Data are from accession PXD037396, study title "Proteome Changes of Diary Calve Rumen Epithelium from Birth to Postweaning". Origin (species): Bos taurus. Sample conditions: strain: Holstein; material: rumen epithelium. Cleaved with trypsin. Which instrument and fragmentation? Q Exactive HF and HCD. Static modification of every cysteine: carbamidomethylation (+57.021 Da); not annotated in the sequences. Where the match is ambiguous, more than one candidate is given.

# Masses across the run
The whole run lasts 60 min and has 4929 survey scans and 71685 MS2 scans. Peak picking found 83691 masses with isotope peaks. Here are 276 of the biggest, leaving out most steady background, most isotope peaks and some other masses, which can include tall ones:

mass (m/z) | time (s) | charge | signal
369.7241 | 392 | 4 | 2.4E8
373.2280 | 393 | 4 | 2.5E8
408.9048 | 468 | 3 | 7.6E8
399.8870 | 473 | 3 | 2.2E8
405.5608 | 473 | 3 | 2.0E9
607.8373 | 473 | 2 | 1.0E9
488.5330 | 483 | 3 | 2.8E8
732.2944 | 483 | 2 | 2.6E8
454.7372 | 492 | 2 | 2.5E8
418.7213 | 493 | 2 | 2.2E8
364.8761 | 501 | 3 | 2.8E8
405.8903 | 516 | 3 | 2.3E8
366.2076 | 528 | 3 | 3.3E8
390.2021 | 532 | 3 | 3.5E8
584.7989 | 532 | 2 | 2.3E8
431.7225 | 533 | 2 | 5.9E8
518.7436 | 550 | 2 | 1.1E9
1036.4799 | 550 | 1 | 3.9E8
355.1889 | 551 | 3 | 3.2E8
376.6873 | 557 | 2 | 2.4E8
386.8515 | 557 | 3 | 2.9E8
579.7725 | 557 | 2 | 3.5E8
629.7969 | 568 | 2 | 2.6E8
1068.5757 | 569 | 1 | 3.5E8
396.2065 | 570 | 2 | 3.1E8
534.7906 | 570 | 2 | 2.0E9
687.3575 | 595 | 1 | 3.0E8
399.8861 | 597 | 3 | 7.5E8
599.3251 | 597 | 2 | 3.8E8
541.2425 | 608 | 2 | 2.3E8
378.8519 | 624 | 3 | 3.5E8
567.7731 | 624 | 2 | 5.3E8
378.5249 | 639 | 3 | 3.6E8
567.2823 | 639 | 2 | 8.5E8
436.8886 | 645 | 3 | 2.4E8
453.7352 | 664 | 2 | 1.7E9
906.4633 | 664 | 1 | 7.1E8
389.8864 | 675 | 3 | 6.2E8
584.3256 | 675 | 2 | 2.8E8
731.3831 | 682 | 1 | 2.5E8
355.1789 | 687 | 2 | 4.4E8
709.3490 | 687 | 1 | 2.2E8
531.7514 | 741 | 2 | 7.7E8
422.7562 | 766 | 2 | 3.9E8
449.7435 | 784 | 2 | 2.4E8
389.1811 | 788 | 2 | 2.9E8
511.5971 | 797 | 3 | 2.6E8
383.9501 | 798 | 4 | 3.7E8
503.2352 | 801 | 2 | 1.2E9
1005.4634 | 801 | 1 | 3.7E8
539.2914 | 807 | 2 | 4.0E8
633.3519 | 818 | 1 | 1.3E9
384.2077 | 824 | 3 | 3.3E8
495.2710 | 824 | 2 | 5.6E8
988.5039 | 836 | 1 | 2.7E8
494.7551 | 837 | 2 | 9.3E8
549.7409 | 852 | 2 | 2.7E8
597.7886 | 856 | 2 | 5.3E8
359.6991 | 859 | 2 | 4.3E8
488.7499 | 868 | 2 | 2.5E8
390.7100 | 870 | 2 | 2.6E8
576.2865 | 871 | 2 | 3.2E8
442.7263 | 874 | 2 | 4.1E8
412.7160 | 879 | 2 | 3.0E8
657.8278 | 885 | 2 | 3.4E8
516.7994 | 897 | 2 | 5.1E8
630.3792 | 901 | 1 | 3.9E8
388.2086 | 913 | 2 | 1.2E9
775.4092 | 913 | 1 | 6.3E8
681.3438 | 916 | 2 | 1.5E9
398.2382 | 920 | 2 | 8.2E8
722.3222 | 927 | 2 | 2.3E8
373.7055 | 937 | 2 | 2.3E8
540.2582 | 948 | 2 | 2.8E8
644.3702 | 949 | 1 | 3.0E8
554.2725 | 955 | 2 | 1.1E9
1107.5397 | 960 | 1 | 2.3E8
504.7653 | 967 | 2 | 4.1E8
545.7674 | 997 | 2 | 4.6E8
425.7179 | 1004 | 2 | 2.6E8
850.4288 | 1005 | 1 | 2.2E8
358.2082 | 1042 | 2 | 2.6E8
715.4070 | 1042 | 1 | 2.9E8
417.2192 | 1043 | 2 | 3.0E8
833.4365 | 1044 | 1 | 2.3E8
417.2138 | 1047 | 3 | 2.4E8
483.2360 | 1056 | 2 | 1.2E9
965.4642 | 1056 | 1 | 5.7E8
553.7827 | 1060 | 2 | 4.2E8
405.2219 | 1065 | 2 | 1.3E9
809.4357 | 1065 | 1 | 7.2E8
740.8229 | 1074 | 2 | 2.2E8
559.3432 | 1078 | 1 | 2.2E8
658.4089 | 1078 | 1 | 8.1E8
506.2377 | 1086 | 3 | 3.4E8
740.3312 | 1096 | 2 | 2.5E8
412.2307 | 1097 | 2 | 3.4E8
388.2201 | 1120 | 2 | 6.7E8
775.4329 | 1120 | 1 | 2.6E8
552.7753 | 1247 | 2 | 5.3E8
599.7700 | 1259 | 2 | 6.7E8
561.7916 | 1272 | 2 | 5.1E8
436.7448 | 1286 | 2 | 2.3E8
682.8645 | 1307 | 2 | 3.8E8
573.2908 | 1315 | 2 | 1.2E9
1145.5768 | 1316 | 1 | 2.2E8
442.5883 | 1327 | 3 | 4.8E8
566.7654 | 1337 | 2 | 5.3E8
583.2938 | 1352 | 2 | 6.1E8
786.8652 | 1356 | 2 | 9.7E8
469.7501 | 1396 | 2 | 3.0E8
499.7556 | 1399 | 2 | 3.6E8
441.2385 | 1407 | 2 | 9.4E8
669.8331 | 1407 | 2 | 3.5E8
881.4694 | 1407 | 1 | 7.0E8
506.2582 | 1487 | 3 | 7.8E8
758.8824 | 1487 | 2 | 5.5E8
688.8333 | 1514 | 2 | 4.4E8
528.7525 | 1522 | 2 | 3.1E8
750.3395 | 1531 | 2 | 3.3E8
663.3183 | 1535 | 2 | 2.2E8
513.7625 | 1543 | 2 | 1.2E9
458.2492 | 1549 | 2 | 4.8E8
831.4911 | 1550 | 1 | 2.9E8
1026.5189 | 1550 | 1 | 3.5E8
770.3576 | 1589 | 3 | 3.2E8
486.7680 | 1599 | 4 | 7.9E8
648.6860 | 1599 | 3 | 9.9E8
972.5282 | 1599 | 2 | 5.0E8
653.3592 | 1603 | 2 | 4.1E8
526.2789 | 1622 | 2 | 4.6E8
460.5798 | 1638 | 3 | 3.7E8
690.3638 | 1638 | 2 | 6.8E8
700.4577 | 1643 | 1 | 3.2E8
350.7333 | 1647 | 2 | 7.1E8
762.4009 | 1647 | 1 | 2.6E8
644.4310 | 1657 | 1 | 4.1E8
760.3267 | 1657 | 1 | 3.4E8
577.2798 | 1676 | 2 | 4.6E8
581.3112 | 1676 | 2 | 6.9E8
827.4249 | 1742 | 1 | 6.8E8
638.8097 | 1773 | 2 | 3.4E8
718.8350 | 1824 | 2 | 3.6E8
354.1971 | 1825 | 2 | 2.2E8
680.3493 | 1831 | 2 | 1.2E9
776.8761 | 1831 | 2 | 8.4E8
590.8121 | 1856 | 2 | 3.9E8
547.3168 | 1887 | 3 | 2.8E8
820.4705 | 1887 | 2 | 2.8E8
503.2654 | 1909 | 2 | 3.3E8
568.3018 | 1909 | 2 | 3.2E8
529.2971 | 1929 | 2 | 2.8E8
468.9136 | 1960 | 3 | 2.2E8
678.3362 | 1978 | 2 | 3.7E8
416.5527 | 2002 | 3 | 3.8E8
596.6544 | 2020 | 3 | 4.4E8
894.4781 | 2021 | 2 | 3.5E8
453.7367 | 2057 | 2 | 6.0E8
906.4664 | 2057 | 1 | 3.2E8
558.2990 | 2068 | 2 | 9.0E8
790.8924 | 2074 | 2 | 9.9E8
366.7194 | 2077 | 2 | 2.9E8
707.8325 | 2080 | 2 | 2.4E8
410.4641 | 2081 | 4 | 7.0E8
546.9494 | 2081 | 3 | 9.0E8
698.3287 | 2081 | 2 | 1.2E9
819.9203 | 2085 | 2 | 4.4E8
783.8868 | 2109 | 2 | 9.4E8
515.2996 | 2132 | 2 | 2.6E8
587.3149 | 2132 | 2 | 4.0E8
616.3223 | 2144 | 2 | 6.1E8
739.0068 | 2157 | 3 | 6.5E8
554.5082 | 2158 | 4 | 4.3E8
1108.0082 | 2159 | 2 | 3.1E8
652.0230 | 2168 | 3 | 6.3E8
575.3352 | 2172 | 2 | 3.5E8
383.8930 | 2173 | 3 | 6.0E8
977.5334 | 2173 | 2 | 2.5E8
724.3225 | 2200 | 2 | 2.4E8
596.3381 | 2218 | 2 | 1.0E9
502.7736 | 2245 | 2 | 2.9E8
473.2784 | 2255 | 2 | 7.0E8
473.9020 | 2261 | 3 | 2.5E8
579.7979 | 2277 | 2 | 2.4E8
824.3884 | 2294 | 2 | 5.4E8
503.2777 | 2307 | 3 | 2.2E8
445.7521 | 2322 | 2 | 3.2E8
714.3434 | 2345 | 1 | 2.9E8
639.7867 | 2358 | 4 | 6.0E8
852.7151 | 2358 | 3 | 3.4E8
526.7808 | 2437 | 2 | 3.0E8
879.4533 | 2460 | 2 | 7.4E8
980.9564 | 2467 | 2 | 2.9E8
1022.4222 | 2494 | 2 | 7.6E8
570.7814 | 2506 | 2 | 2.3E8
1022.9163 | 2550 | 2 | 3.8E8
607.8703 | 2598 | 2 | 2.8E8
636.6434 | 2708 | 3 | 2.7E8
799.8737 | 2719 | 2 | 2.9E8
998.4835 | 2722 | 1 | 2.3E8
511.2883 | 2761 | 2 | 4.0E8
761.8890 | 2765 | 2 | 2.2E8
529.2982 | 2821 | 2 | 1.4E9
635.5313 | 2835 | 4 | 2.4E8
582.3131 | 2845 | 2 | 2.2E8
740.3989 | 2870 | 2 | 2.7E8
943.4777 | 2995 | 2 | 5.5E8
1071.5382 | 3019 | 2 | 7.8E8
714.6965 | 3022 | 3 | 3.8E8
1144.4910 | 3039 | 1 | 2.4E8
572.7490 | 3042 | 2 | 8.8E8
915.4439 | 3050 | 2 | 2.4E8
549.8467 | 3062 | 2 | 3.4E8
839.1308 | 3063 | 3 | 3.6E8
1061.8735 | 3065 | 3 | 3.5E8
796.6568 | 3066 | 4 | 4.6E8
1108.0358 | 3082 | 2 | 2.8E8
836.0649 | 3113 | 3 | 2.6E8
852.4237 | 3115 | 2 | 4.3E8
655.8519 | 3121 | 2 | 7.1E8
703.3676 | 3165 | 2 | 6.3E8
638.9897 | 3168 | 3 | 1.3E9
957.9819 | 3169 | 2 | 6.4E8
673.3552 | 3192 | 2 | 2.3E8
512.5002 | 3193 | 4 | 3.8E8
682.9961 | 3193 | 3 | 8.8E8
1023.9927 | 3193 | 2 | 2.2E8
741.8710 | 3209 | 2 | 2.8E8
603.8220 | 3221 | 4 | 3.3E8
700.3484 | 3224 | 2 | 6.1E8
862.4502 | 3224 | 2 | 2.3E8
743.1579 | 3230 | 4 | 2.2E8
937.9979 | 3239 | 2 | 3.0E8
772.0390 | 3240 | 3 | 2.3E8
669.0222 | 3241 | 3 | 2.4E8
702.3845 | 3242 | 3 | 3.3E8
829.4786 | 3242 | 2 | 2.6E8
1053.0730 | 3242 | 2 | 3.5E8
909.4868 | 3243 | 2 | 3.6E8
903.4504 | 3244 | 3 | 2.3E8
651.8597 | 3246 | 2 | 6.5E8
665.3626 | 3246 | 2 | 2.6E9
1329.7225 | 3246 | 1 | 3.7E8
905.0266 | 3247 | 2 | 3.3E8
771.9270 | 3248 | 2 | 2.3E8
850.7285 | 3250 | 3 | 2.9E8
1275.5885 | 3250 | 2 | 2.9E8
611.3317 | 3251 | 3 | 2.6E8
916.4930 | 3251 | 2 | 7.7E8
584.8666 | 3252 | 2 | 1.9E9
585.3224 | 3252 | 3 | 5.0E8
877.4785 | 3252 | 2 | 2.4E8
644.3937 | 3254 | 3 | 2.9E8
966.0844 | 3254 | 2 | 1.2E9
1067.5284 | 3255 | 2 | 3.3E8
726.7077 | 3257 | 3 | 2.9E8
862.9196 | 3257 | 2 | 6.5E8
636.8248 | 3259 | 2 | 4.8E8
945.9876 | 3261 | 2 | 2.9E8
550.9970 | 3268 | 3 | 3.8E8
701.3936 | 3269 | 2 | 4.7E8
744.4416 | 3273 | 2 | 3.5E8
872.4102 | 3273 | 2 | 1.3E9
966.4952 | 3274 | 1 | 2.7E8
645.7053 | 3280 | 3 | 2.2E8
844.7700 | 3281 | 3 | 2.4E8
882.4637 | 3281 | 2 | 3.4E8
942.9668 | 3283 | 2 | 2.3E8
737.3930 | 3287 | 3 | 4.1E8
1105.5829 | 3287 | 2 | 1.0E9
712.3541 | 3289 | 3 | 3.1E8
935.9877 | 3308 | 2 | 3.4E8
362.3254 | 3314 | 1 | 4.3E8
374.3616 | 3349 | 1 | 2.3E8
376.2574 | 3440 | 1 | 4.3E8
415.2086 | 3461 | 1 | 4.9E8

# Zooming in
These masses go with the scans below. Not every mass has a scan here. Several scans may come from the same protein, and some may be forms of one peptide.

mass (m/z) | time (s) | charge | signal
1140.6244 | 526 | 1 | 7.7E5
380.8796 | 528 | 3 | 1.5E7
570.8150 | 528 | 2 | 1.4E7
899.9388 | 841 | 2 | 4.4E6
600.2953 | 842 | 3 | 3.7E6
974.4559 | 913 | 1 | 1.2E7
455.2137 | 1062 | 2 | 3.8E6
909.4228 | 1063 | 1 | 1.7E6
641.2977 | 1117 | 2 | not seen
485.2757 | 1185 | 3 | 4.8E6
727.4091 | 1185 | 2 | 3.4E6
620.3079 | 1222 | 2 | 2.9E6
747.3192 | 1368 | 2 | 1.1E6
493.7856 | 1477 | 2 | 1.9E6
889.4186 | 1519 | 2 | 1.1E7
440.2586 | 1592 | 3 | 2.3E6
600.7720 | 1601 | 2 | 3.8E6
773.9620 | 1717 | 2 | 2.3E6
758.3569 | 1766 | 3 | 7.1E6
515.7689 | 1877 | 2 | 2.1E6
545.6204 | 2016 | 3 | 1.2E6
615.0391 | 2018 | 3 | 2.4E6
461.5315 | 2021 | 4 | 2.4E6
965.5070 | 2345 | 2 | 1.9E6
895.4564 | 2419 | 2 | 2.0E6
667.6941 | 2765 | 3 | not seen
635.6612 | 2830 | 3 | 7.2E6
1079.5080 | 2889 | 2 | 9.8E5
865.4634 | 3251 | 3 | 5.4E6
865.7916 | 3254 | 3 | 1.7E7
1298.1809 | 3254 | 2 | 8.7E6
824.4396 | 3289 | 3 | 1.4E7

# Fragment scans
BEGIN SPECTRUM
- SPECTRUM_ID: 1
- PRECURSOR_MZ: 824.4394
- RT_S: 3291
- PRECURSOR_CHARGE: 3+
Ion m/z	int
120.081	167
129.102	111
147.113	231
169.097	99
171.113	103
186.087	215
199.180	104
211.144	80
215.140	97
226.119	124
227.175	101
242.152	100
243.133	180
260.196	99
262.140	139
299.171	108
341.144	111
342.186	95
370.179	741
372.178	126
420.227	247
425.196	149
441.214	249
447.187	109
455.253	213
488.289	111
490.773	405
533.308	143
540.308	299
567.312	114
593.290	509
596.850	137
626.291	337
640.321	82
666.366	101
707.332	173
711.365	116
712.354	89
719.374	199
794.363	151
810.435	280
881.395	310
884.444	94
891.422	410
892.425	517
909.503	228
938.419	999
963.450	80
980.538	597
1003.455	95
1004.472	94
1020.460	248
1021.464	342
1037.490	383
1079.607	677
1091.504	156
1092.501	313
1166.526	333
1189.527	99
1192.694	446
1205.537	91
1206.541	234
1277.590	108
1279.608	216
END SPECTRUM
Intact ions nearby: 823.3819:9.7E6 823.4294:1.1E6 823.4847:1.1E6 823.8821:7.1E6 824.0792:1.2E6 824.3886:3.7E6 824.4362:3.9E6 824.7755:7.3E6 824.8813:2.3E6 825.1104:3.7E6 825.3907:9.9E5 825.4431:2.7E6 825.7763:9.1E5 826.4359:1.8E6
Rank 1: DKPEGLAVVAVLIEVGSSNPAYDK
Match confidence: 99%
Protein: Carbonic anhydrase (CA12, F1MPL2)
Annotated peaks:
129.10,y1-18
147.11,y1
169.10,int(PA)
171.11,int(GL)
199.18,int(LI-28)
215.14,int(IE-28)
226.12,b2-18
227.18,int(LI)
243.13,int(IE)
262.14,y2
425.20,y3
447.19,int(PAYD)
455.25,b9(2+)
490.77,b10(2+)
540.31,b11(2+)
567.31,int(PEGLAV)
593.29,y5
596.85,b12(2+)
640.32,b6
707.33,y6
711.37,b7
794.36,y7
810.44,b8
881.40,y8
909.50,b9
938.42,y9
980.54,b10
1020.46,y10-17
1037.49,y10
1079.61,b11
1166.53,y11
1192.69,b12
1279.61,y12

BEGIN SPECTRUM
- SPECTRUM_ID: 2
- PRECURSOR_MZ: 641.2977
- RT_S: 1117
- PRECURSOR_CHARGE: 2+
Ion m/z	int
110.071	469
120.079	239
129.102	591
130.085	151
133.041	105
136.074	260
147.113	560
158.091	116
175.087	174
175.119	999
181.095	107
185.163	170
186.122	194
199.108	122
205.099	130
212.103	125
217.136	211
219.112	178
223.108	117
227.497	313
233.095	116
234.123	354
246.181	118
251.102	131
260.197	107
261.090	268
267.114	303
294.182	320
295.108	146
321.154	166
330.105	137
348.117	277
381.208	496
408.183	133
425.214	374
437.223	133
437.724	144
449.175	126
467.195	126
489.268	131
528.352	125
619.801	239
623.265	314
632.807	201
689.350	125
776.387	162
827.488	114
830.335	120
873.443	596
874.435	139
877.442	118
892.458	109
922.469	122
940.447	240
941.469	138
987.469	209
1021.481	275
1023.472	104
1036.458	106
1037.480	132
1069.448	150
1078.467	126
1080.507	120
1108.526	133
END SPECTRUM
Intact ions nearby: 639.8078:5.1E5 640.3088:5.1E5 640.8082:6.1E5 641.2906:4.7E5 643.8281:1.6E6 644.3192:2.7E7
Rank 1: YMNPGTEAVSGR
Match confidence: 90%
Protein: Laminin subunit alpha-3 (LAMA3, A0AAA9RWY8)
Annotated peaks:
136.07,immonium Y
158.09,y1-17
175.12,y1
267.11,a2
295.11,b2
437.22,y9(2+)
437.72,y9(2+) 13C
489.27,y5
776.39,y8
873.44,y9
987.47,y10

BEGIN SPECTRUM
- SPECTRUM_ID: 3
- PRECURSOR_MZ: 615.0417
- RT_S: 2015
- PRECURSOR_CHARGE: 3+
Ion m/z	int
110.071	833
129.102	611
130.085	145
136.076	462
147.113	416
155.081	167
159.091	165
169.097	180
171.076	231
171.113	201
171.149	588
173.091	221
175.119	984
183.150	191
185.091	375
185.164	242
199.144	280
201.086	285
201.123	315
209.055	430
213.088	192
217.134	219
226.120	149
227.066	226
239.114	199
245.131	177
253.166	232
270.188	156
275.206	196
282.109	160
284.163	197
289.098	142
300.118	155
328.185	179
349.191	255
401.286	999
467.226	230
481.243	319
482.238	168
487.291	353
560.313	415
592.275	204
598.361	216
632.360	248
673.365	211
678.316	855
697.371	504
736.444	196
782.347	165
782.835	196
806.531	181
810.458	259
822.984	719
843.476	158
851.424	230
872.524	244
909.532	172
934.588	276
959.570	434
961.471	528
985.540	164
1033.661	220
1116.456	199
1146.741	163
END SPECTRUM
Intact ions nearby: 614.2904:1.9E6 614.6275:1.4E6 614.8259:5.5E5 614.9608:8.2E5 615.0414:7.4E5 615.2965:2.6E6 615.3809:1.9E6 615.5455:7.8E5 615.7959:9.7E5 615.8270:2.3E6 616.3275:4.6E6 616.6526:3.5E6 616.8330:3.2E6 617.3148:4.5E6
Rank 1: VVAVRPAIQVLHNTGLR
Match confidence: 99%
Protein: Chondroitin sulfate proteoglycan 4 (CSPG4, F1MY84)
Annotated peaks:
110.07,immonium H
171.15,a2
175.12,y1
199.14,b2
349.19,y6(2+)
560.31,y5
697.37,y6
806.53,b8
810.46,y7
822.98,y15(2+)
872.52,y16(2+)
909.53,y8
934.59,b9
1033.66,b10
1146.74,b11

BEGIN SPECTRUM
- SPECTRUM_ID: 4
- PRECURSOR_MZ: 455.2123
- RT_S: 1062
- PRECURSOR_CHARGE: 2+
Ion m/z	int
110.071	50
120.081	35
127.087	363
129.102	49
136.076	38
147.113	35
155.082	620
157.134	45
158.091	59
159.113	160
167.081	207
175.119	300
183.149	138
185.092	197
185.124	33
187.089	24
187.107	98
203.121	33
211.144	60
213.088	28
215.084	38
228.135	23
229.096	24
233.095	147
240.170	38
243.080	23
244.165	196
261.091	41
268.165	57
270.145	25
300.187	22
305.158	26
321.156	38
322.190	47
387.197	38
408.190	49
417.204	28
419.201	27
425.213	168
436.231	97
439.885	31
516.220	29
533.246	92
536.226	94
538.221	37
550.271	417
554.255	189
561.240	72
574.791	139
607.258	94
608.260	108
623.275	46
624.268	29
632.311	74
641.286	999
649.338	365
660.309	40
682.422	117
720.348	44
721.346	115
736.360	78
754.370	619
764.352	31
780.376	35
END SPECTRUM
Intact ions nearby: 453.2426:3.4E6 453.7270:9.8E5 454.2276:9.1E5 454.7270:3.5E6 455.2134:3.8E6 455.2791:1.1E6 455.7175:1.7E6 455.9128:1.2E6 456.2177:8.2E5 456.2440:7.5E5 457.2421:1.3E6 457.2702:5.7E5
Rank 1: EMVNNFR
Match confidence: 90%
Protein: Carbonic anhydrase (CA12, F1MPL2)
Annotated peaks:
120.08,immonium F
158.09,y1-17
175.12,y1
233.10,a2
243.08,b2-18
261.09,b2
305.16,y2-17
322.19,y2
419.20,y3-17
436.23,y3
533.25,y4-17
550.27,y4
632.31,y5-17
649.34,y5
780.38,y6

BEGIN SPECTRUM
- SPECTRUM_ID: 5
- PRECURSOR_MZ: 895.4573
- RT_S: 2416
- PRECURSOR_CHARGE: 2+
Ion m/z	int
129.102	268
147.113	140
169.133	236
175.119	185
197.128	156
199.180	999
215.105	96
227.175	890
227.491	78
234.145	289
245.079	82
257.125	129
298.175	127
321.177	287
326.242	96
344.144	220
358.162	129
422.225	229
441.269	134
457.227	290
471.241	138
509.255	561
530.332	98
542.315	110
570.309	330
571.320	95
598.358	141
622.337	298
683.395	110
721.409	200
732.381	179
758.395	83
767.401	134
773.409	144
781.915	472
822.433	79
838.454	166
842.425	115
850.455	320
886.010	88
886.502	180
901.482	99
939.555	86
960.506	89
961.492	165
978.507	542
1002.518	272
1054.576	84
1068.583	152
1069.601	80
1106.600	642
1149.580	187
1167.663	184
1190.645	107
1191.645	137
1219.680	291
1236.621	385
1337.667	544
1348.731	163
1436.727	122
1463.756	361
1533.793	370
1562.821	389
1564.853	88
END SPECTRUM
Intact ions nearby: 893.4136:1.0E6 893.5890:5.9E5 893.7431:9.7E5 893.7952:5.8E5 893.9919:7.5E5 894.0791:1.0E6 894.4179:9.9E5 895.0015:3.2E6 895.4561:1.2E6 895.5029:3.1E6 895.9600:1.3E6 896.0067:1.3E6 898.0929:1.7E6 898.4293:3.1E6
Rank 1: AGQPVTSFTQQDLLER
Match confidence: 99%
Protein: Chondroitin sulfate proteoglycan 4 (CSPG4, F1MY84)
Annotated peaks:
175.12,y1
257.13,b3
530.33,y4
758.40,y13-18(2+)
767.40,y13(2+)
773.41,y6
822.43,y14-18(2+)
901.48,y7
1002.52,y8
1149.58,y9
1236.62,y10
1337.67,y11
1436.73,y12
1533.79,y13
Another precursor seems to contribute: IIVDELKQEVISTSSK/2 at m/z 895.00, with y1 147.11, b2 227.18, y2 234.15, y3 321.18, b3 326.24, y4 422.23, b4 441.27, y5 509.26, b5 570.31, y6 622.34, b6 683.40, y7 721.41, y8 850.46, b8 939.56, y9 978.51, y10 1106.60, b10 1167.66, y11 1219.68, y12 1348.73, y13 1463.76, y14 1562.82

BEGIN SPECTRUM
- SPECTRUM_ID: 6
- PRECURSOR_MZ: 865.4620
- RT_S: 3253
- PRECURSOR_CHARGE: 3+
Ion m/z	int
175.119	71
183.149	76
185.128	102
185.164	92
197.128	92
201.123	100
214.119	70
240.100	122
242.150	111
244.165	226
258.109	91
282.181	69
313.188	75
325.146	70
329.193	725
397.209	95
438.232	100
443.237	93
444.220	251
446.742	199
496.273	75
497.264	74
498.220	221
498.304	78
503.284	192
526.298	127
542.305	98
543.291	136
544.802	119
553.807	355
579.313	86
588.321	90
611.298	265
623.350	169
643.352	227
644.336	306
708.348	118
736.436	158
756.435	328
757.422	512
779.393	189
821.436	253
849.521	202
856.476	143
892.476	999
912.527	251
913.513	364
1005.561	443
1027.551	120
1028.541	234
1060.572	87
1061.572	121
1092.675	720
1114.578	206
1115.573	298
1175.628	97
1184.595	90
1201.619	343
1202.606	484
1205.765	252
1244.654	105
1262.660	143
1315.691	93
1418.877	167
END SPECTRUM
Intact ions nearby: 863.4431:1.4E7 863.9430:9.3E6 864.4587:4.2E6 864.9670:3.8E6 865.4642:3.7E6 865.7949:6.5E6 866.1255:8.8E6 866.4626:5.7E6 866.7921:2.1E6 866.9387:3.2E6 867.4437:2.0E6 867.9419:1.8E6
Rank 1: IPADVDPLAITSSLSSDGVLTVNGPR
Match confidence: 95%
Protein: Alpha-crystallin B chain (CRYAB, P02510)
Annotated peaks:
175.12,y1
183.15,a2
282.18,b3
329.19,y3
397.21,b4
443.24,y4
496.27,b5
498.22,int(PADVD)
542.31,y5
611.30,b6
643.35,y6
708.35,b7
756.44,y7
821.44,b8
892.48,b9
912.53,y9
1005.56,b10
1027.55,y10
1114.58,y11
1175.63,b12-18
1184.60,y12-17
1201.62,y12
1262.66,b13-18

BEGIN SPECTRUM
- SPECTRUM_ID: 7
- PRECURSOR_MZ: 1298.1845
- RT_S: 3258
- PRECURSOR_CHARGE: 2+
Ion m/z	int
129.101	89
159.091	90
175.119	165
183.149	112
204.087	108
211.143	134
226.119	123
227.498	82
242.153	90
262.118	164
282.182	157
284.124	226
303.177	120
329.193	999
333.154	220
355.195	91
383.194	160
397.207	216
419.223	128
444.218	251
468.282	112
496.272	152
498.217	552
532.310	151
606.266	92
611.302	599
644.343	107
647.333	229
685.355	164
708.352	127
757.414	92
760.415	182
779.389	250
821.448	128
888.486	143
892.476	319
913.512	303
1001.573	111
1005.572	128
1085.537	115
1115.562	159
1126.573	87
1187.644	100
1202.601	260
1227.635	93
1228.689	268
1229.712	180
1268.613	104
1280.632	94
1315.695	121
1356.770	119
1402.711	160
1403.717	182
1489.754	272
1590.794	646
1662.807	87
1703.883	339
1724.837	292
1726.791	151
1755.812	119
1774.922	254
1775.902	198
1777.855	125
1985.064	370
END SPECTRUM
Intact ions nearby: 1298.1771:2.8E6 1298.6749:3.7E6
Against scan 6, the neutral mass is about 0.99 Da heavier. Recurring here: that scan's b5, b6, b7, b8, b9, b10, y1 and y3. Moved by the same mass: scan 6's y4 to 444.22, y6 to 644.34, y7 to 757.41, y9 to 913.51, y11 to 1115.56.
Rank 1: IPADVDPLAITSSLSSDGVLTVN[Deamidated]GPR
Match confidence: 99%
Protein: Alpha-crystallin B chain (CRYAB, P02510)
Annotated peaks:
175.12,y1
183.15,a2
211.14,b2
282.18,b3
284.12,int(PAD)
329.19,y3
383.19,int(PADV)
397.21,b4
444.22,y4
468.28,a5
496.27,b5
498.22,int(PADVD)
611.30,b6
644.34,y6
708.35,b7
757.41,y7
821.45,b8
892.48,b9
913.51,y9
1005.57,b10
1115.56,y11
1202.60,y12
1315.70,y13
1402.71,y14
1403.72,y14 13C
1489.75,y15
1590.79,y16
1703.88,y17
1774.92,y18
1985.06,y20

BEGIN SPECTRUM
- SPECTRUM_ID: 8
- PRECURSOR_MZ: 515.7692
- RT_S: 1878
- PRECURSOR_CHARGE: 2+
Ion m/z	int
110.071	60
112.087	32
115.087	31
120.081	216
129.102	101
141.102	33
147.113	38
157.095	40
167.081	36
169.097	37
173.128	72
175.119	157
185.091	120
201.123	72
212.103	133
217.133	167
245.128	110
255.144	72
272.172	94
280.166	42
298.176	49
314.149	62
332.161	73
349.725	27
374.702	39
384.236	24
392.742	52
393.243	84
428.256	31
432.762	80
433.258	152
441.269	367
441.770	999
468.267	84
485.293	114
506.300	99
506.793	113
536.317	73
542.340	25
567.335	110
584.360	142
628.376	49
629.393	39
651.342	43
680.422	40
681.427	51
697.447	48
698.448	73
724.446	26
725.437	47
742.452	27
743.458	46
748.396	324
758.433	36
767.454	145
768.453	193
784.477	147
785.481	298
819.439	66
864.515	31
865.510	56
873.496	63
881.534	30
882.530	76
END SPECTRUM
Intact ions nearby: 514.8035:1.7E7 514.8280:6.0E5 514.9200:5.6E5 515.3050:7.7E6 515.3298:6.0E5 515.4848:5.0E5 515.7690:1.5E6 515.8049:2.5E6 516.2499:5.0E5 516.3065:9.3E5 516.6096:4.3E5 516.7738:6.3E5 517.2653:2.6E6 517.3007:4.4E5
Rank 1: GGPAPDLTFR
Match confidence: 99%
Protein: Chondroitin sulfate proteoglycan 4 (CSPG4, F1MY84)
Annotated peaks:
112.09,immonium R-17
120.08,immonium F
175.12,y1
212.10,b3
374.70,y6(2+)
536.32,y4
651.34,y5
748.40,y6
819.44,y7

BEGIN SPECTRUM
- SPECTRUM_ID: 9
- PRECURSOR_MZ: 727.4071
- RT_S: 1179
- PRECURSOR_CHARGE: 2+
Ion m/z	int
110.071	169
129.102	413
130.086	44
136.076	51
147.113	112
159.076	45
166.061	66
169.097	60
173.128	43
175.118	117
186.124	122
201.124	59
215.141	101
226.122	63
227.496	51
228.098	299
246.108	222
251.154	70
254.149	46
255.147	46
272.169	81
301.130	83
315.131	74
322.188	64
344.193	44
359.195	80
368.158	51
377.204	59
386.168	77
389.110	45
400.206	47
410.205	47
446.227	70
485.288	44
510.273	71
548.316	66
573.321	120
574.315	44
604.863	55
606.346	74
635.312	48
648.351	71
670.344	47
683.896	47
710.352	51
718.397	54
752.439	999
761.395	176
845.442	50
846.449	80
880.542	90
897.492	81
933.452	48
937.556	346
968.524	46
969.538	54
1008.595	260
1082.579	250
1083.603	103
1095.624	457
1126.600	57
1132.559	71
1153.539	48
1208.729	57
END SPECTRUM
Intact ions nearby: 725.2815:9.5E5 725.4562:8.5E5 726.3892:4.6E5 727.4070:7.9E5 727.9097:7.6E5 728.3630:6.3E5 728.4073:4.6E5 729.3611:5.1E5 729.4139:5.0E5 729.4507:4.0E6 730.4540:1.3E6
Rank 1: SSALSAGKPAVNVPR
Match confidence: 99%
Protein: PDZ and LIM domain 5 (PDLIM5, A0A3Q1N6S6)
Annotated peaks:
159.08,int(SA)
169.10,int(PA)
173.13,int(LS-28)
175.12,y1
186.12,int(GK)
201.12,int(LS)
228.10,b3-18
246.11,b3
255.15,y2-17
272.17,y2
344.19,int(SAGK)
359.20,b4
446.23,b5
485.29,y4
548.32,y11(2+)
604.86,y12(2+)
683.90,y14(2+)
718.40,precursor-18(2+)
752.44,y7
880.54,y8
937.56,y9
969.54,b11
1008.60,y10
1095.62,y11
1208.73,y12

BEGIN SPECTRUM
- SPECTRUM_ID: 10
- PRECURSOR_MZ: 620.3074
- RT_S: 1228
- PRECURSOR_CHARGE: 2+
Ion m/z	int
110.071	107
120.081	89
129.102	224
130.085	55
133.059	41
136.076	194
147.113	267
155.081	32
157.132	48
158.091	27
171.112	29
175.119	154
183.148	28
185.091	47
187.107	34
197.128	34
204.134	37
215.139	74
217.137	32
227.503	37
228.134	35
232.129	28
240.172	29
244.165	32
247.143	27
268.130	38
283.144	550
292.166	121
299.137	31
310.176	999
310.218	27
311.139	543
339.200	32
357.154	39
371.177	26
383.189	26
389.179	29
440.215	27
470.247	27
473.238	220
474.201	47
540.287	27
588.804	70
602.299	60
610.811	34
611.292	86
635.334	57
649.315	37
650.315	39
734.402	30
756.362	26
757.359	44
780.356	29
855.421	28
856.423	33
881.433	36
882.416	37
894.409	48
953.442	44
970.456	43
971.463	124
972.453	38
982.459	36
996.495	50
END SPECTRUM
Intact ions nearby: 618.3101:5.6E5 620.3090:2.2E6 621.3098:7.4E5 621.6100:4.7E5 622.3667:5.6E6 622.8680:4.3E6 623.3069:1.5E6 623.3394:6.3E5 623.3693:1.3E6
Rank 1: AVPAMPAYELR plus a sodium ion in place of a proton (+21.982 Da), site not determined
Match confidence: 40%
Protein: Malonyl-CoA decarboxylase, mitochondrial (MLYCD, A5PJC5), if the peptide is right
Annotated peaks:
136.08,immonium Y
158.09,y1-17
171.11,b2
175.12,y1
240.17,a3
339.20,b4
470.25,b5
602.30,y4
972.45,y8

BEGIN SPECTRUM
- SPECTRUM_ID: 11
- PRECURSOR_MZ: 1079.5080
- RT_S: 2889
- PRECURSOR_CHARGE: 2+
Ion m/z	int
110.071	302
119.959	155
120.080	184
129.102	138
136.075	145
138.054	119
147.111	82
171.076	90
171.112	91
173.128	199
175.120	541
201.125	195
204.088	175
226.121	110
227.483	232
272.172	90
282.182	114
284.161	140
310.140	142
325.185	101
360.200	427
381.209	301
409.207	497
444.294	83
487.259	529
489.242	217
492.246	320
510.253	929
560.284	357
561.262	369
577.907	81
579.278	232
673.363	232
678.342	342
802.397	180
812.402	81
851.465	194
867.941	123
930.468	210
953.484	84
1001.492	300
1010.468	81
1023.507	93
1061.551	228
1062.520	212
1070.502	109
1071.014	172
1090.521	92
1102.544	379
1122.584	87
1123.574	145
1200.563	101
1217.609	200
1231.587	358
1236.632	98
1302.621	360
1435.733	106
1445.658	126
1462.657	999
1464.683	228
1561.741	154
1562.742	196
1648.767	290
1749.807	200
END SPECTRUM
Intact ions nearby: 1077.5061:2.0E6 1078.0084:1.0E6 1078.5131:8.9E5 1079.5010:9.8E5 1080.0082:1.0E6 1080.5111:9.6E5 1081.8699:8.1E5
Rank 1: [Gln->pyro-Glu]-QPTVTSVCAETAQELAEGQR
Match confidence: 99%
Protein: PDZ and LIM domain 5 (PDLIM5, A0A3Q1N6S6)
Annotated peaks:
173.13,int(TV-28)
175.12,y1
201.13,int(TV)
310.14,b3
360.20,y3
409.21,b4
489.24,y4
492.25,b5-18
510.25,b5
560.28,y5
579.28,b6-18
673.36,y6
678.34,b7-18
802.40,y7
930.47,y8
1001.49,y9
1070.50,precursor-18(2+)
1071.01,precursor-17(2+)
1102.54,y10
1231.59,y11
1302.62,y12
1445.66,y13-17
1462.66,y13
1561.74,y14
1562.74,y14 13C
1648.77,y15
1749.81,y16

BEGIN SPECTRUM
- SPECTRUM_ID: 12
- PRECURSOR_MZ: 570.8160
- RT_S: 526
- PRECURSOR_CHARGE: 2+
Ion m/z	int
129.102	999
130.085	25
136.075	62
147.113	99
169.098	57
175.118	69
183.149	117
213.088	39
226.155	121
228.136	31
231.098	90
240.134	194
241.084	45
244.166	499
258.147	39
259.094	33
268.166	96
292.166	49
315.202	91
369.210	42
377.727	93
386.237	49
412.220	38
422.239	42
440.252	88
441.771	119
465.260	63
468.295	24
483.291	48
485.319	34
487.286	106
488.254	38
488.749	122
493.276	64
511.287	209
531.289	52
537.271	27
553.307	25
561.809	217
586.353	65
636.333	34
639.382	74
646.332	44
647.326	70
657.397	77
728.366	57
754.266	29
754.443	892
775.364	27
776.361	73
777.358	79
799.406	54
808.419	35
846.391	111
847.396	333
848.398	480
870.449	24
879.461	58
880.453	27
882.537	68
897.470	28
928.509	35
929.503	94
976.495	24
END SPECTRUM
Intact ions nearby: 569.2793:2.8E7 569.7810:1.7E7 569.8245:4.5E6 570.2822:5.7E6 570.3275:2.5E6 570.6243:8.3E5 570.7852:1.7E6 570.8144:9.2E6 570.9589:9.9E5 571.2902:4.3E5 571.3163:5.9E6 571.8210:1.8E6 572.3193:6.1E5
Rank 1: EEKPAVTAAPK
Match confidence: 99%
Protein: Alpha-crystallin B chain (CRYAB, P02510)
Annotated peaks:
129.10,y1-18
130.09,y1-17
147.11,y1
169.10,int(PA)
226.16,y2-18
231.10,a2
240.13,int(AAP)
241.08,b2-18
244.17,y2
258.15,int(EK)
259.09,b2
268.17,int(PAV)
315.20,y3
369.21,y4-17
377.73,y8(2+)
386.24,y4
440.25,int(PAVTA)
441.77,y9(2+)
487.29,y5
488.75,b10-18(2+)
511.29,int(PAVTAA)
537.27,b5-18
561.81,precursor-18(2+)
586.35,y6
636.33,b6-18
639.38,y7-18
657.40,y7
754.44,y8
808.42,b8-18
879.46,b9-18
880.45,b9-17
882.54,y9
897.47,b9
976.50,b10-18

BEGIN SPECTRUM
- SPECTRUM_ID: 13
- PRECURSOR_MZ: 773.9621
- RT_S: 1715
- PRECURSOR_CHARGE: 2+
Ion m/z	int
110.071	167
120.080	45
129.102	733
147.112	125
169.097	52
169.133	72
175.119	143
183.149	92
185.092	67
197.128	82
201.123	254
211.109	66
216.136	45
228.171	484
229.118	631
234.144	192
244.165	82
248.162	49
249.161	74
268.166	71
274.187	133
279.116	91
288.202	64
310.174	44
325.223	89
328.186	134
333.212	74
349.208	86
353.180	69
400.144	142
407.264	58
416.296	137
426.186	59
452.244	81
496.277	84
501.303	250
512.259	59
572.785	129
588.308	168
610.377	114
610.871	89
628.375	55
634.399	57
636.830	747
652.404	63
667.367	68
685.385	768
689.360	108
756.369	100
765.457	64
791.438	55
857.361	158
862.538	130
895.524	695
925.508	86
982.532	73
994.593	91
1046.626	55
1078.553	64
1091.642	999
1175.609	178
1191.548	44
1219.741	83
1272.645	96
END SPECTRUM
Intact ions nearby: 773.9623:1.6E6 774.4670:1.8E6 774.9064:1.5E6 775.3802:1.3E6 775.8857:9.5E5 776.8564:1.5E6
Rank 1: EVVKPVPIPSPAVSK
Match confidence: 99%
Protein: PDZ and LIM domain 5 (PDLIM5, A0A3Q1N6S6)
Annotated peaks:
129.10,y1-18
147.11,y1
169.10,int(PA)
169.13,int(PV-28)
185.09,int(PS)
197.13,int(PV)
201.12,a2
211.11,b2-18
216.14,y2-18
228.17,int(VK)
229.12,b2
234.14,y2
268.17,int(PAV)
310.17,b3-18
325.22,int(VKP)
328.19,b3
333.21,y3
353.18,int(PSPA)
407.26,int(PVPI)
501.30,y5
610.38,y12(2+)
652.40,b6
685.39,y7
765.46,precursor-17(2+)
862.54,b8
895.52,y9
994.59,y10
1046.63,b10
1091.64,y11
1219.74,y12

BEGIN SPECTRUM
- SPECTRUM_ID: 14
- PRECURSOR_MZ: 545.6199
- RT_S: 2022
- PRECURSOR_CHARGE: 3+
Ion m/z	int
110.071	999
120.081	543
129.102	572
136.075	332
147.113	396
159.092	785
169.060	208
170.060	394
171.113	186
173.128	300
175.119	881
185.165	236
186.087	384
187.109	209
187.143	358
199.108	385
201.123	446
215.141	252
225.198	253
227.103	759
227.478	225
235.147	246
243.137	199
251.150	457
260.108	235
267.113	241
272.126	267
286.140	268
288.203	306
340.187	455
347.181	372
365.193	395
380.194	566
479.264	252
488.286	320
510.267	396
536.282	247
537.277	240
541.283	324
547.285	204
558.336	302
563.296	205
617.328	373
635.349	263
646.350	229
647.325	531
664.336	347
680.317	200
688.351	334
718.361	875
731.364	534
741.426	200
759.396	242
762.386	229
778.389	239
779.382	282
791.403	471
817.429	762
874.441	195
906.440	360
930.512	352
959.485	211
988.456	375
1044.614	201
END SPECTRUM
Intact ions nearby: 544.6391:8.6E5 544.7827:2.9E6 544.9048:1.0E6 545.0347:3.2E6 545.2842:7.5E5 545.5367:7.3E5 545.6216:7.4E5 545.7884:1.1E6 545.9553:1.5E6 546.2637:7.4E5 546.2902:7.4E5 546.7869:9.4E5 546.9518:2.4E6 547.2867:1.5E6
Rank 1: HVQPTLDLNEAELR
Match confidence: 99%
Protein: Chondroitin sulfate proteoglycan 4 (CSPG4, F1MY84)
Annotated peaks:
110.07,immonium H
175.12,y1
288.20,y2
347.18,b3-18
365.19,b3
488.29,y4
563.30,b5
617.33,y5
731.36,y6
791.40,b7
959.49,y8

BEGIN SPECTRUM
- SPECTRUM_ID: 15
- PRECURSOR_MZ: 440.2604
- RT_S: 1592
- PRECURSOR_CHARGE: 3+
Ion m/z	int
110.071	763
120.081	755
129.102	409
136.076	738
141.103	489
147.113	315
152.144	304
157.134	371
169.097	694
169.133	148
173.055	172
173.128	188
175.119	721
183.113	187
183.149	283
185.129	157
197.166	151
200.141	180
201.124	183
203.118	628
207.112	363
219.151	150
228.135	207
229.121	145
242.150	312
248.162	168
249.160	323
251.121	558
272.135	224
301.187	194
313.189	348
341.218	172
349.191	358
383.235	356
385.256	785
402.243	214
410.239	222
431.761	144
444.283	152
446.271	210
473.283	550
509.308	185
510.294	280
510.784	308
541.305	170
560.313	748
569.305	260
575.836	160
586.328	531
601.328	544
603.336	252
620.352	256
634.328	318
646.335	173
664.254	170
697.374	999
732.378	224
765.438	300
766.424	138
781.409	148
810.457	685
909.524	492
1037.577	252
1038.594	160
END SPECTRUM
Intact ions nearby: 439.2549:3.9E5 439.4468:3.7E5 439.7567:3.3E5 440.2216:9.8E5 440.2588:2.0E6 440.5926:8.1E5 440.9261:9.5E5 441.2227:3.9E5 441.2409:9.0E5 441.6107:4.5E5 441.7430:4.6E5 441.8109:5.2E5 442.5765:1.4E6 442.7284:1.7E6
Against scan 3, the neutral mass is about 524.34 Da lighter. Recurring here: scan 3's y1, y5, y6, y6(2+), y7 and y8. Shifted by that mass: that scan's b9 to 410.24 (b4 here), b10 to 509.31 (b5 here).
Rank 1: PAIQVLHNTGLR
Match confidence: 99%
Protein: Chondroitin sulfate proteoglycan 4 (CSPG4, F1MY84)
Annotated peaks:
110.07,immonium H
141.10,a2
169.10,b2
175.12,y1
313.19,int(AIQ)
341.22,int(IQV)
349.19,y6(2+)
410.24,b4
446.27,y4
509.31,b5
510.29,y9-18(2+)
510.78,y9-17(2+)
560.31,y5
575.84,y10(2+)
697.37,y6
810.46,y7
909.52,y8
1037.58,y9

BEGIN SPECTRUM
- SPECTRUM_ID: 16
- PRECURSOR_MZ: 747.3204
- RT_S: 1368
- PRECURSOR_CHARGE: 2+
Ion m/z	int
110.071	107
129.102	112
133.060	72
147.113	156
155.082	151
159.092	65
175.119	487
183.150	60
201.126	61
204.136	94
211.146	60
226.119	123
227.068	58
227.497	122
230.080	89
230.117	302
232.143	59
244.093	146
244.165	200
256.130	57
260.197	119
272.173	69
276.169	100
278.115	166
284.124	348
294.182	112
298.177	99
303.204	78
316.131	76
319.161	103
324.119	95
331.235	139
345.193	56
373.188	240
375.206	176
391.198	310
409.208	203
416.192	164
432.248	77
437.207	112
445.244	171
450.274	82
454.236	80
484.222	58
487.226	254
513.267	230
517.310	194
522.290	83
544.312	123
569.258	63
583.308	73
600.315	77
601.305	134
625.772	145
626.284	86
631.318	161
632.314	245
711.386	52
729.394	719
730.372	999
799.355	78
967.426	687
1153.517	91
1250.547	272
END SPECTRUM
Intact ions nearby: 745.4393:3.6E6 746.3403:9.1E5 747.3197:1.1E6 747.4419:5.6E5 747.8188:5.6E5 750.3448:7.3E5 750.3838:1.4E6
Rank 1: DQPGEPATEFSCR
Match confidence: 99%
Protein: Chondroitin sulfate proteoglycan 4 (CSPG4, F1MY84)
Annotated peaks:
175.12,y1
227.07,b2-17
244.09,b2
284.12,int(PGE)
324.12,b3-17
484.22,y8(2+)
569.26,y4
625.77,y11(2+)
799.36,y6
967.43,y8
1153.52,y10
1250.55,y11

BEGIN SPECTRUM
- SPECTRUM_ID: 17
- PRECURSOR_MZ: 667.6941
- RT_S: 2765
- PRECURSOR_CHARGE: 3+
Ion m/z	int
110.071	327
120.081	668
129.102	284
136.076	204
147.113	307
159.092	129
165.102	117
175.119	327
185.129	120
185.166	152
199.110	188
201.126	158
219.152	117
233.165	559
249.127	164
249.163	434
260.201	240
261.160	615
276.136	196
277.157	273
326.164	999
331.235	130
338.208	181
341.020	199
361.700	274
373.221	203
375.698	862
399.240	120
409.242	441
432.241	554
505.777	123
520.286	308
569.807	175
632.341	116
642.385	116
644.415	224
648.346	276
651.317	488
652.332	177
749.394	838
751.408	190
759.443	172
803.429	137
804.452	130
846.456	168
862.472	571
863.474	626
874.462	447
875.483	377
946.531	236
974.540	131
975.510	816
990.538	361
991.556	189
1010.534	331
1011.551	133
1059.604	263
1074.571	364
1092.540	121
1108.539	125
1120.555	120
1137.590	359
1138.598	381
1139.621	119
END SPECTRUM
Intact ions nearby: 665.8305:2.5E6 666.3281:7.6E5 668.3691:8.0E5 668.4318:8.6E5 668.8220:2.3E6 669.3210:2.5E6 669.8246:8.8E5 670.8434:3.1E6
Rank 1: RLEHDVLFQITQFPTR isolated at M+1
Match confidence: 99%
Protein: Chondroitin sulfate proteoglycan 4 (CSPG4, F1MY84)
Annotated peaks:
110.07,immonium H
120.08,immonium F
175.12,y1
199.11,int(PT)
233.17,int(LF-28)
261.16,int(LF)
276.14,int(FQ)
326.16,b5(2+)
373.22,y3
375.70,b6(2+)
399.24,b3
432.24,b7(2+)
505.78,b8(2+)
520.29,y4
569.81,b9(2+)
648.35,y5
651.32,b5
749.39,y6
846.46,b7-17
862.47,y7
863.47,b7
990.54,y8
1010.53,b8
1137.59,y9
1138.60,b9

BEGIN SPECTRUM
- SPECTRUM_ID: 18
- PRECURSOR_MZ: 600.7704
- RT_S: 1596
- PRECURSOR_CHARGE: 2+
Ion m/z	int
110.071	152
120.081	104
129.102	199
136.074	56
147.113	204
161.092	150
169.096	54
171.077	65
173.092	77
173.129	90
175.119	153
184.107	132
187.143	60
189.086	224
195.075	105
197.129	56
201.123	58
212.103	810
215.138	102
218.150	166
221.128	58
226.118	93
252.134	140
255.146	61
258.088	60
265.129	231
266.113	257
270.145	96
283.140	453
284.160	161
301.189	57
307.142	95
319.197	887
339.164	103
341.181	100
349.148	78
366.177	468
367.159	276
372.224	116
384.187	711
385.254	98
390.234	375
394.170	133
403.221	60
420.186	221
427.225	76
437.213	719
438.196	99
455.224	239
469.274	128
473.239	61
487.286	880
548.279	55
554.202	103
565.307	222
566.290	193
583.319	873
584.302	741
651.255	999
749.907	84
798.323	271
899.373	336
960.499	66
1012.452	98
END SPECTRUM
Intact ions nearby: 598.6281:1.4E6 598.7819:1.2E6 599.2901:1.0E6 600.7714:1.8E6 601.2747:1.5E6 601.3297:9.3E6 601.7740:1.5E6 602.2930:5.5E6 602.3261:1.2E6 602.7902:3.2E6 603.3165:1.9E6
Rank 1: TSITFPCSCK
Match confidence: 99%
Protein: CD82 antigen (CD82, A0AAA9RU66)
Annotated peaks:
120.08,immonium F
129.10,y1-18
147.11,y1
161.09,a2
171.08,b2-18
189.09,b2
284.16,b3-18
307.14,y2
394.17,y3
403.22,b4
554.20,y4
651.26,y5
798.32,y6
899.37,y7
1012.45,y8

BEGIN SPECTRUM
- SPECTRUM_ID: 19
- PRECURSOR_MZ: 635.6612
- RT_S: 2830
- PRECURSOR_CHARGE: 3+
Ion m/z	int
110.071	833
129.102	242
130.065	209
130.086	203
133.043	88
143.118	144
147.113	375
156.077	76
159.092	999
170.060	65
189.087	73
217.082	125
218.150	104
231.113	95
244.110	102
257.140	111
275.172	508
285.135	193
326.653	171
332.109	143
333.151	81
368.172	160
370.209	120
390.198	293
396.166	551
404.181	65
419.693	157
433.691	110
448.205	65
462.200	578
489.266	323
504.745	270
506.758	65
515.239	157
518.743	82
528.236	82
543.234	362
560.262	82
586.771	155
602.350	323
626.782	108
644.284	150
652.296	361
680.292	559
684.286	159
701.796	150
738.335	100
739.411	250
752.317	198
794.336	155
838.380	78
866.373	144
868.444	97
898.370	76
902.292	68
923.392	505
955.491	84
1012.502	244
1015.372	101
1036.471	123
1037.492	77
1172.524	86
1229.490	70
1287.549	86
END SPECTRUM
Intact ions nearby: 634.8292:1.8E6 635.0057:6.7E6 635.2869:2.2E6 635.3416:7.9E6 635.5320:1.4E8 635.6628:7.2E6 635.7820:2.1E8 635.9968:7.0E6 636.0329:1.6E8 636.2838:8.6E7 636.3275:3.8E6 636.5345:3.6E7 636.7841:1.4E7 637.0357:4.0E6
Rank 1: no peptide assigned

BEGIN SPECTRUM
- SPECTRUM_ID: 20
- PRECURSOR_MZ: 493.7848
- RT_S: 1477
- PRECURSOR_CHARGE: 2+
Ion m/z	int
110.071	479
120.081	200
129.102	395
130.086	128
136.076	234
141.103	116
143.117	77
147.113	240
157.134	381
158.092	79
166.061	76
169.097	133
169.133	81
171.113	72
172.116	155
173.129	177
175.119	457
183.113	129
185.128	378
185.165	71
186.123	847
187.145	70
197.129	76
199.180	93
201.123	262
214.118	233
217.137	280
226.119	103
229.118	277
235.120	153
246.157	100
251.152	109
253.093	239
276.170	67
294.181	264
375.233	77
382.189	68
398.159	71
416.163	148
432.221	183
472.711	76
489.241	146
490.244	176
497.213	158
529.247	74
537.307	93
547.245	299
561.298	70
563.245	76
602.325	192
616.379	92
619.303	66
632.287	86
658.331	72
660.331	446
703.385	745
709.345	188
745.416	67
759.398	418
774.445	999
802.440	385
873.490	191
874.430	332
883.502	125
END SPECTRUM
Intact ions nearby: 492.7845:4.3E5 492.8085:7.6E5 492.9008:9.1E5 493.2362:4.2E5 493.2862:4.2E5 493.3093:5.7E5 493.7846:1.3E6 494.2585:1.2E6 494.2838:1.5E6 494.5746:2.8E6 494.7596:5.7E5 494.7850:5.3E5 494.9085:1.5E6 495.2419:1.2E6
Rank 1: LAVTLNEAR
Match confidence: 99%
Protein: Laminin subunit alpha-3 (LAMA3, A0AAA9RWY8)
Annotated peaks:
157.13,a2
158.09,y1-17
175.12,y1
185.13,b2
246.16,y2
489.24,y4
602.33,y5
802.44,y7

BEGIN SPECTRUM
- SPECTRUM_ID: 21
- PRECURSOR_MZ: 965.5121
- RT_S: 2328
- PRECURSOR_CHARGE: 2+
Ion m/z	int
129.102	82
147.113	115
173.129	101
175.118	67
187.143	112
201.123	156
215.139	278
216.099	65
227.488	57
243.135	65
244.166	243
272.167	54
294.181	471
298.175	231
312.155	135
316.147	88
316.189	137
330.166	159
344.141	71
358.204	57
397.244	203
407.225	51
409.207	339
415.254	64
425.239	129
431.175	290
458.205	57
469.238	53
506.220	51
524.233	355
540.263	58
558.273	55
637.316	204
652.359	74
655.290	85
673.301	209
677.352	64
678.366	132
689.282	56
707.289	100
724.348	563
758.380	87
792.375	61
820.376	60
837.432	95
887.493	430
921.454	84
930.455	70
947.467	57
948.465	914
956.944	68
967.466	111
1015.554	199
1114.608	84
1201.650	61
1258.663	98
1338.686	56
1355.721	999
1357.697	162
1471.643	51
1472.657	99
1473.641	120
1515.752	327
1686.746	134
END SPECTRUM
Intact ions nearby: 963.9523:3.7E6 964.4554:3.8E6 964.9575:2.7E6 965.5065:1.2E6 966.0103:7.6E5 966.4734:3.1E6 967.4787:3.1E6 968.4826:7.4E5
Rank 1: TLTVCPGSVQPLSSQSLR
Match confidence: 99%
Protein: Chondroitin sulfate proteoglycan 4 (CSPG4, F1MY84)
Annotated peaks:
175.12,y1
187.14,a2
215.14,b2
298.18,b3-18
316.19,b3
358.20,y3-17
397.24,b4-18
415.25,b4
458.21,int(TVCP)
469.24,int(PGSVQ)
677.35,y6
678.37,y13(2+)
758.38,y14(2+)
887.49,y8
1015.55,y9
1114.61,y10
1201.65,y11
1258.66,y12
1338.69,y13-17
1355.72,y13
1515.75,y14

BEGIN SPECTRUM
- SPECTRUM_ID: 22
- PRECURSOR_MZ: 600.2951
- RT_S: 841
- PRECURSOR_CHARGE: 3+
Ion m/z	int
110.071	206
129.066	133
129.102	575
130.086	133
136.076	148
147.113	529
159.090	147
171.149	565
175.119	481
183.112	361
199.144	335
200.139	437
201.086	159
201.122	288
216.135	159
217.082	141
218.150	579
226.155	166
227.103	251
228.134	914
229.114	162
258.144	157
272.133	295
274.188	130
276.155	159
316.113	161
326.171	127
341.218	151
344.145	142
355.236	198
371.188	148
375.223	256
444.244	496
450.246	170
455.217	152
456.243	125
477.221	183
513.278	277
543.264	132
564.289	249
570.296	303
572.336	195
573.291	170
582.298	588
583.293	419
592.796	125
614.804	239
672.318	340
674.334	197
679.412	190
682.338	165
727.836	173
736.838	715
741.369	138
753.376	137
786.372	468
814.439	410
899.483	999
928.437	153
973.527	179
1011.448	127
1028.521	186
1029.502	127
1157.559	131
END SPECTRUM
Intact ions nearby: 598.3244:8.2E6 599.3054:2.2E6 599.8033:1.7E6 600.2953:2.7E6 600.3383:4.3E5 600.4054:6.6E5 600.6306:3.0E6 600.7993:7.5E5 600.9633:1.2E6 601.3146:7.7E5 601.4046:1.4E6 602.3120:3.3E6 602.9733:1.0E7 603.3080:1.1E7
Rank 1: GAVVEDAEEPKTEPEAK
Match confidence: 99%
Protein: DNA repair nuclease/redox regulator APEX1 (APEX1, P23196)
Annotated peaks:
129.07,b2
129.10,y1-18
130.09,y1-17
147.11,y1
171.15,int(VV-28)
199.14,int(VV)
200.14,a3
201.09,int(AE)
201.12,y2-17
218.15,y2
226.16,int(PK)
227.10,int(EP)
228.13,b3
316.11,int(EDA)
344.15,int(VED)
444.24,y4
450.25,y8(2+)
456.24,b5
573.29,y5
614.80,y11(2+)
672.32,y12(2+)
674.33,y6
682.34,int(PKTEPE)
727.84,y13-18(2+)
736.84,y13(2+)
786.37,y14(2+)
899.48,y8
1028.52,y9
1157.56,y10

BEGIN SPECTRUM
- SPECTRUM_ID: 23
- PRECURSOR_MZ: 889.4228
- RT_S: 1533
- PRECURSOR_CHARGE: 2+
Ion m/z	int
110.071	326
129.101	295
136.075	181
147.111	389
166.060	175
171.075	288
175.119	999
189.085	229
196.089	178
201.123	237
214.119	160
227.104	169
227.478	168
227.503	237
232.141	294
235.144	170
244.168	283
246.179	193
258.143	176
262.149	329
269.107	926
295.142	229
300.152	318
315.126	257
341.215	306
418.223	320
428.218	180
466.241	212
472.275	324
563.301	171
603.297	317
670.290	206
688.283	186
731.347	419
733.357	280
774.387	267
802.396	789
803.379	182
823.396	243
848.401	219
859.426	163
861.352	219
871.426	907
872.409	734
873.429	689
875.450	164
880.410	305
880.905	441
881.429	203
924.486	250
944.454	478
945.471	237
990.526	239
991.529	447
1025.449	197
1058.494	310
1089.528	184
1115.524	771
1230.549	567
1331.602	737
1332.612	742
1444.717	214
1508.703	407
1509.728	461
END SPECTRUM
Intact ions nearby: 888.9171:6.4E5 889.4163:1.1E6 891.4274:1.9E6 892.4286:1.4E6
Rank 1: STSGLTN[Deamidated]GNAAAQGQWGR isolated at M+1
Match confidence: 90%
Protein: 7-dehydrocholesterol reductase (DHCR7, Q5E9J5)
Annotated peaks:
171.08,b2-18
175.12,y1
189.09,b2
214.12,int(AAA)
232.14,y2
258.14,int(SGL)
315.13,b4-18
418.22,y3
428.22,b5-18
603.30,y5
731.35,y6
802.40,y7
873.43,y8
880.41,precursor-17(2+)
880.91,precursor-17(2+) 13C
944.45,y9
1058.49,y10
1115.52,y11
1230.55,y12
1331.60,y13
1332.61,y13 13C
1444.72,y14

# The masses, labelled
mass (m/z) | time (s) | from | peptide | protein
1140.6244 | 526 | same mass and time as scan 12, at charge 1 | EEKPAVTAAPK | CRYAB
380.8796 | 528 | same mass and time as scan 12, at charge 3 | EEKPAVTAAPK | CRYAB
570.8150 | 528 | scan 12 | EEKPAVTAAPK | CRYAB
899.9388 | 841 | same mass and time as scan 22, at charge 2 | GAVVEDAEEPKTEPEAK | APEX1
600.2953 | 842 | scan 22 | GAVVEDAEEPKTEPEAK | APEX1
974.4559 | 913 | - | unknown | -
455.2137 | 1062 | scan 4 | EMVNNFR | CA12
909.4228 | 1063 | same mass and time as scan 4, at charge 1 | EMVNNFR | CA12
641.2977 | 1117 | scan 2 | YMNPGTEAVSGR | LAMA3
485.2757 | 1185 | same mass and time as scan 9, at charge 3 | SSALSAGKPAVNVPR | PDLIM5
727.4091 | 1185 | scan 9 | SSALSAGKPAVNVPR | PDLIM5
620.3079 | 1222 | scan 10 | AVPAMPAYELR with a sodium ion in place of a proton (+21.982 Da) (unlocalised) (only a guess) | MLYCD, if the peptide is right
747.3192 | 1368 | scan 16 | DQPGEPATEFSCR | CSPG4
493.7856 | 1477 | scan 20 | LAVTLNEAR | LAMA3
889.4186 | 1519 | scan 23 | STSGLTN[Deamidated]GNAAAQGQWGR isolated at M+1 | DHCR7
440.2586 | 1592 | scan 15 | PAIQVLHNTGLR | CSPG4
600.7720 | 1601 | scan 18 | TSITFPCSCK | CD82
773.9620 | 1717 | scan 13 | EVVKPVPIPSPAVSK | PDLIM5
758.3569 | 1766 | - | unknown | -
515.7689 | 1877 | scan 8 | GGPAPDLTFR | CSPG4
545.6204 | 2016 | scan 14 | HVQPTLDLNEAELR | CSPG4
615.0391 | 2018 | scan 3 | VVAVRPAIQVLHNTGLR | CSPG4
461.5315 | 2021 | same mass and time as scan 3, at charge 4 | VVAVRPAIQVLHNTGLR | CSPG4
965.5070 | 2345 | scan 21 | TLTVCPGSVQPLSSQSLR | CSPG4
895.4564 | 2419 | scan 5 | AGQPVTSFTQQDLLER | CSPG4
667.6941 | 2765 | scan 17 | RLEHDVLFQITQFPTR isolated at M+1 | CSPG4
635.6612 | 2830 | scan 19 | unknown | -
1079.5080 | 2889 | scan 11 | [Gln->pyro-Glu]-QPTVTSVCAETAQELAEGQR | PDLIM5
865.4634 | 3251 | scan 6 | IPADVDPLAITSSLSSDGVLTVNGPR | CRYAB
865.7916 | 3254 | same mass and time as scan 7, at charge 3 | IPADVDPLAITSSLSSDGVLTVN[Deamidated]GPR | CRYAB
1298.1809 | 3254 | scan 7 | IPADVDPLAITSSLSSDGVLTVN[Deamidated]GPR | CRYAB
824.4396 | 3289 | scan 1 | DKPEGLAVVAVLIEVGSSNPAYDK | CA12

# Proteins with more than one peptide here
- Scans 1 and 4: 2 peptides of Carbonic anhydrase (CA12, F1MPL2). These scans cover residues 162-185 and 269-275 of its 355 residues.
- Scans 2 and 20: 2 peptides of Laminin subunit alpha-3 (LAMA3, A0AAA9RWY8). These scans cover residues 787-798 and 2110-2118 of its 3334 residues.
- Scans 3, 5, 8, 14, 15, 16, 17 and 21: 8 peptides of Chondroitin sulfate proteoglycan 4 (CSPG4, F1MY84). These scans cover residues 448-461, 604-616, 629-638, 653-669, 1177-1192, 1586-1603 and 1739-1754 of its 2319 residues.
- Scans 6, 7 and 12: 2 peptides of Alpha-crystallin B chain (CRYAB, P02510). These scans cover residues 124-149 and 164-174 of its 175 residues.
- Scans 9, 11 and 13: 3 peptides of PDZ and LIM domain 5 (PDLIM5, A0A3Q1N6S6). These scans cover residues 102-116 and 191-225 of its 601 residues.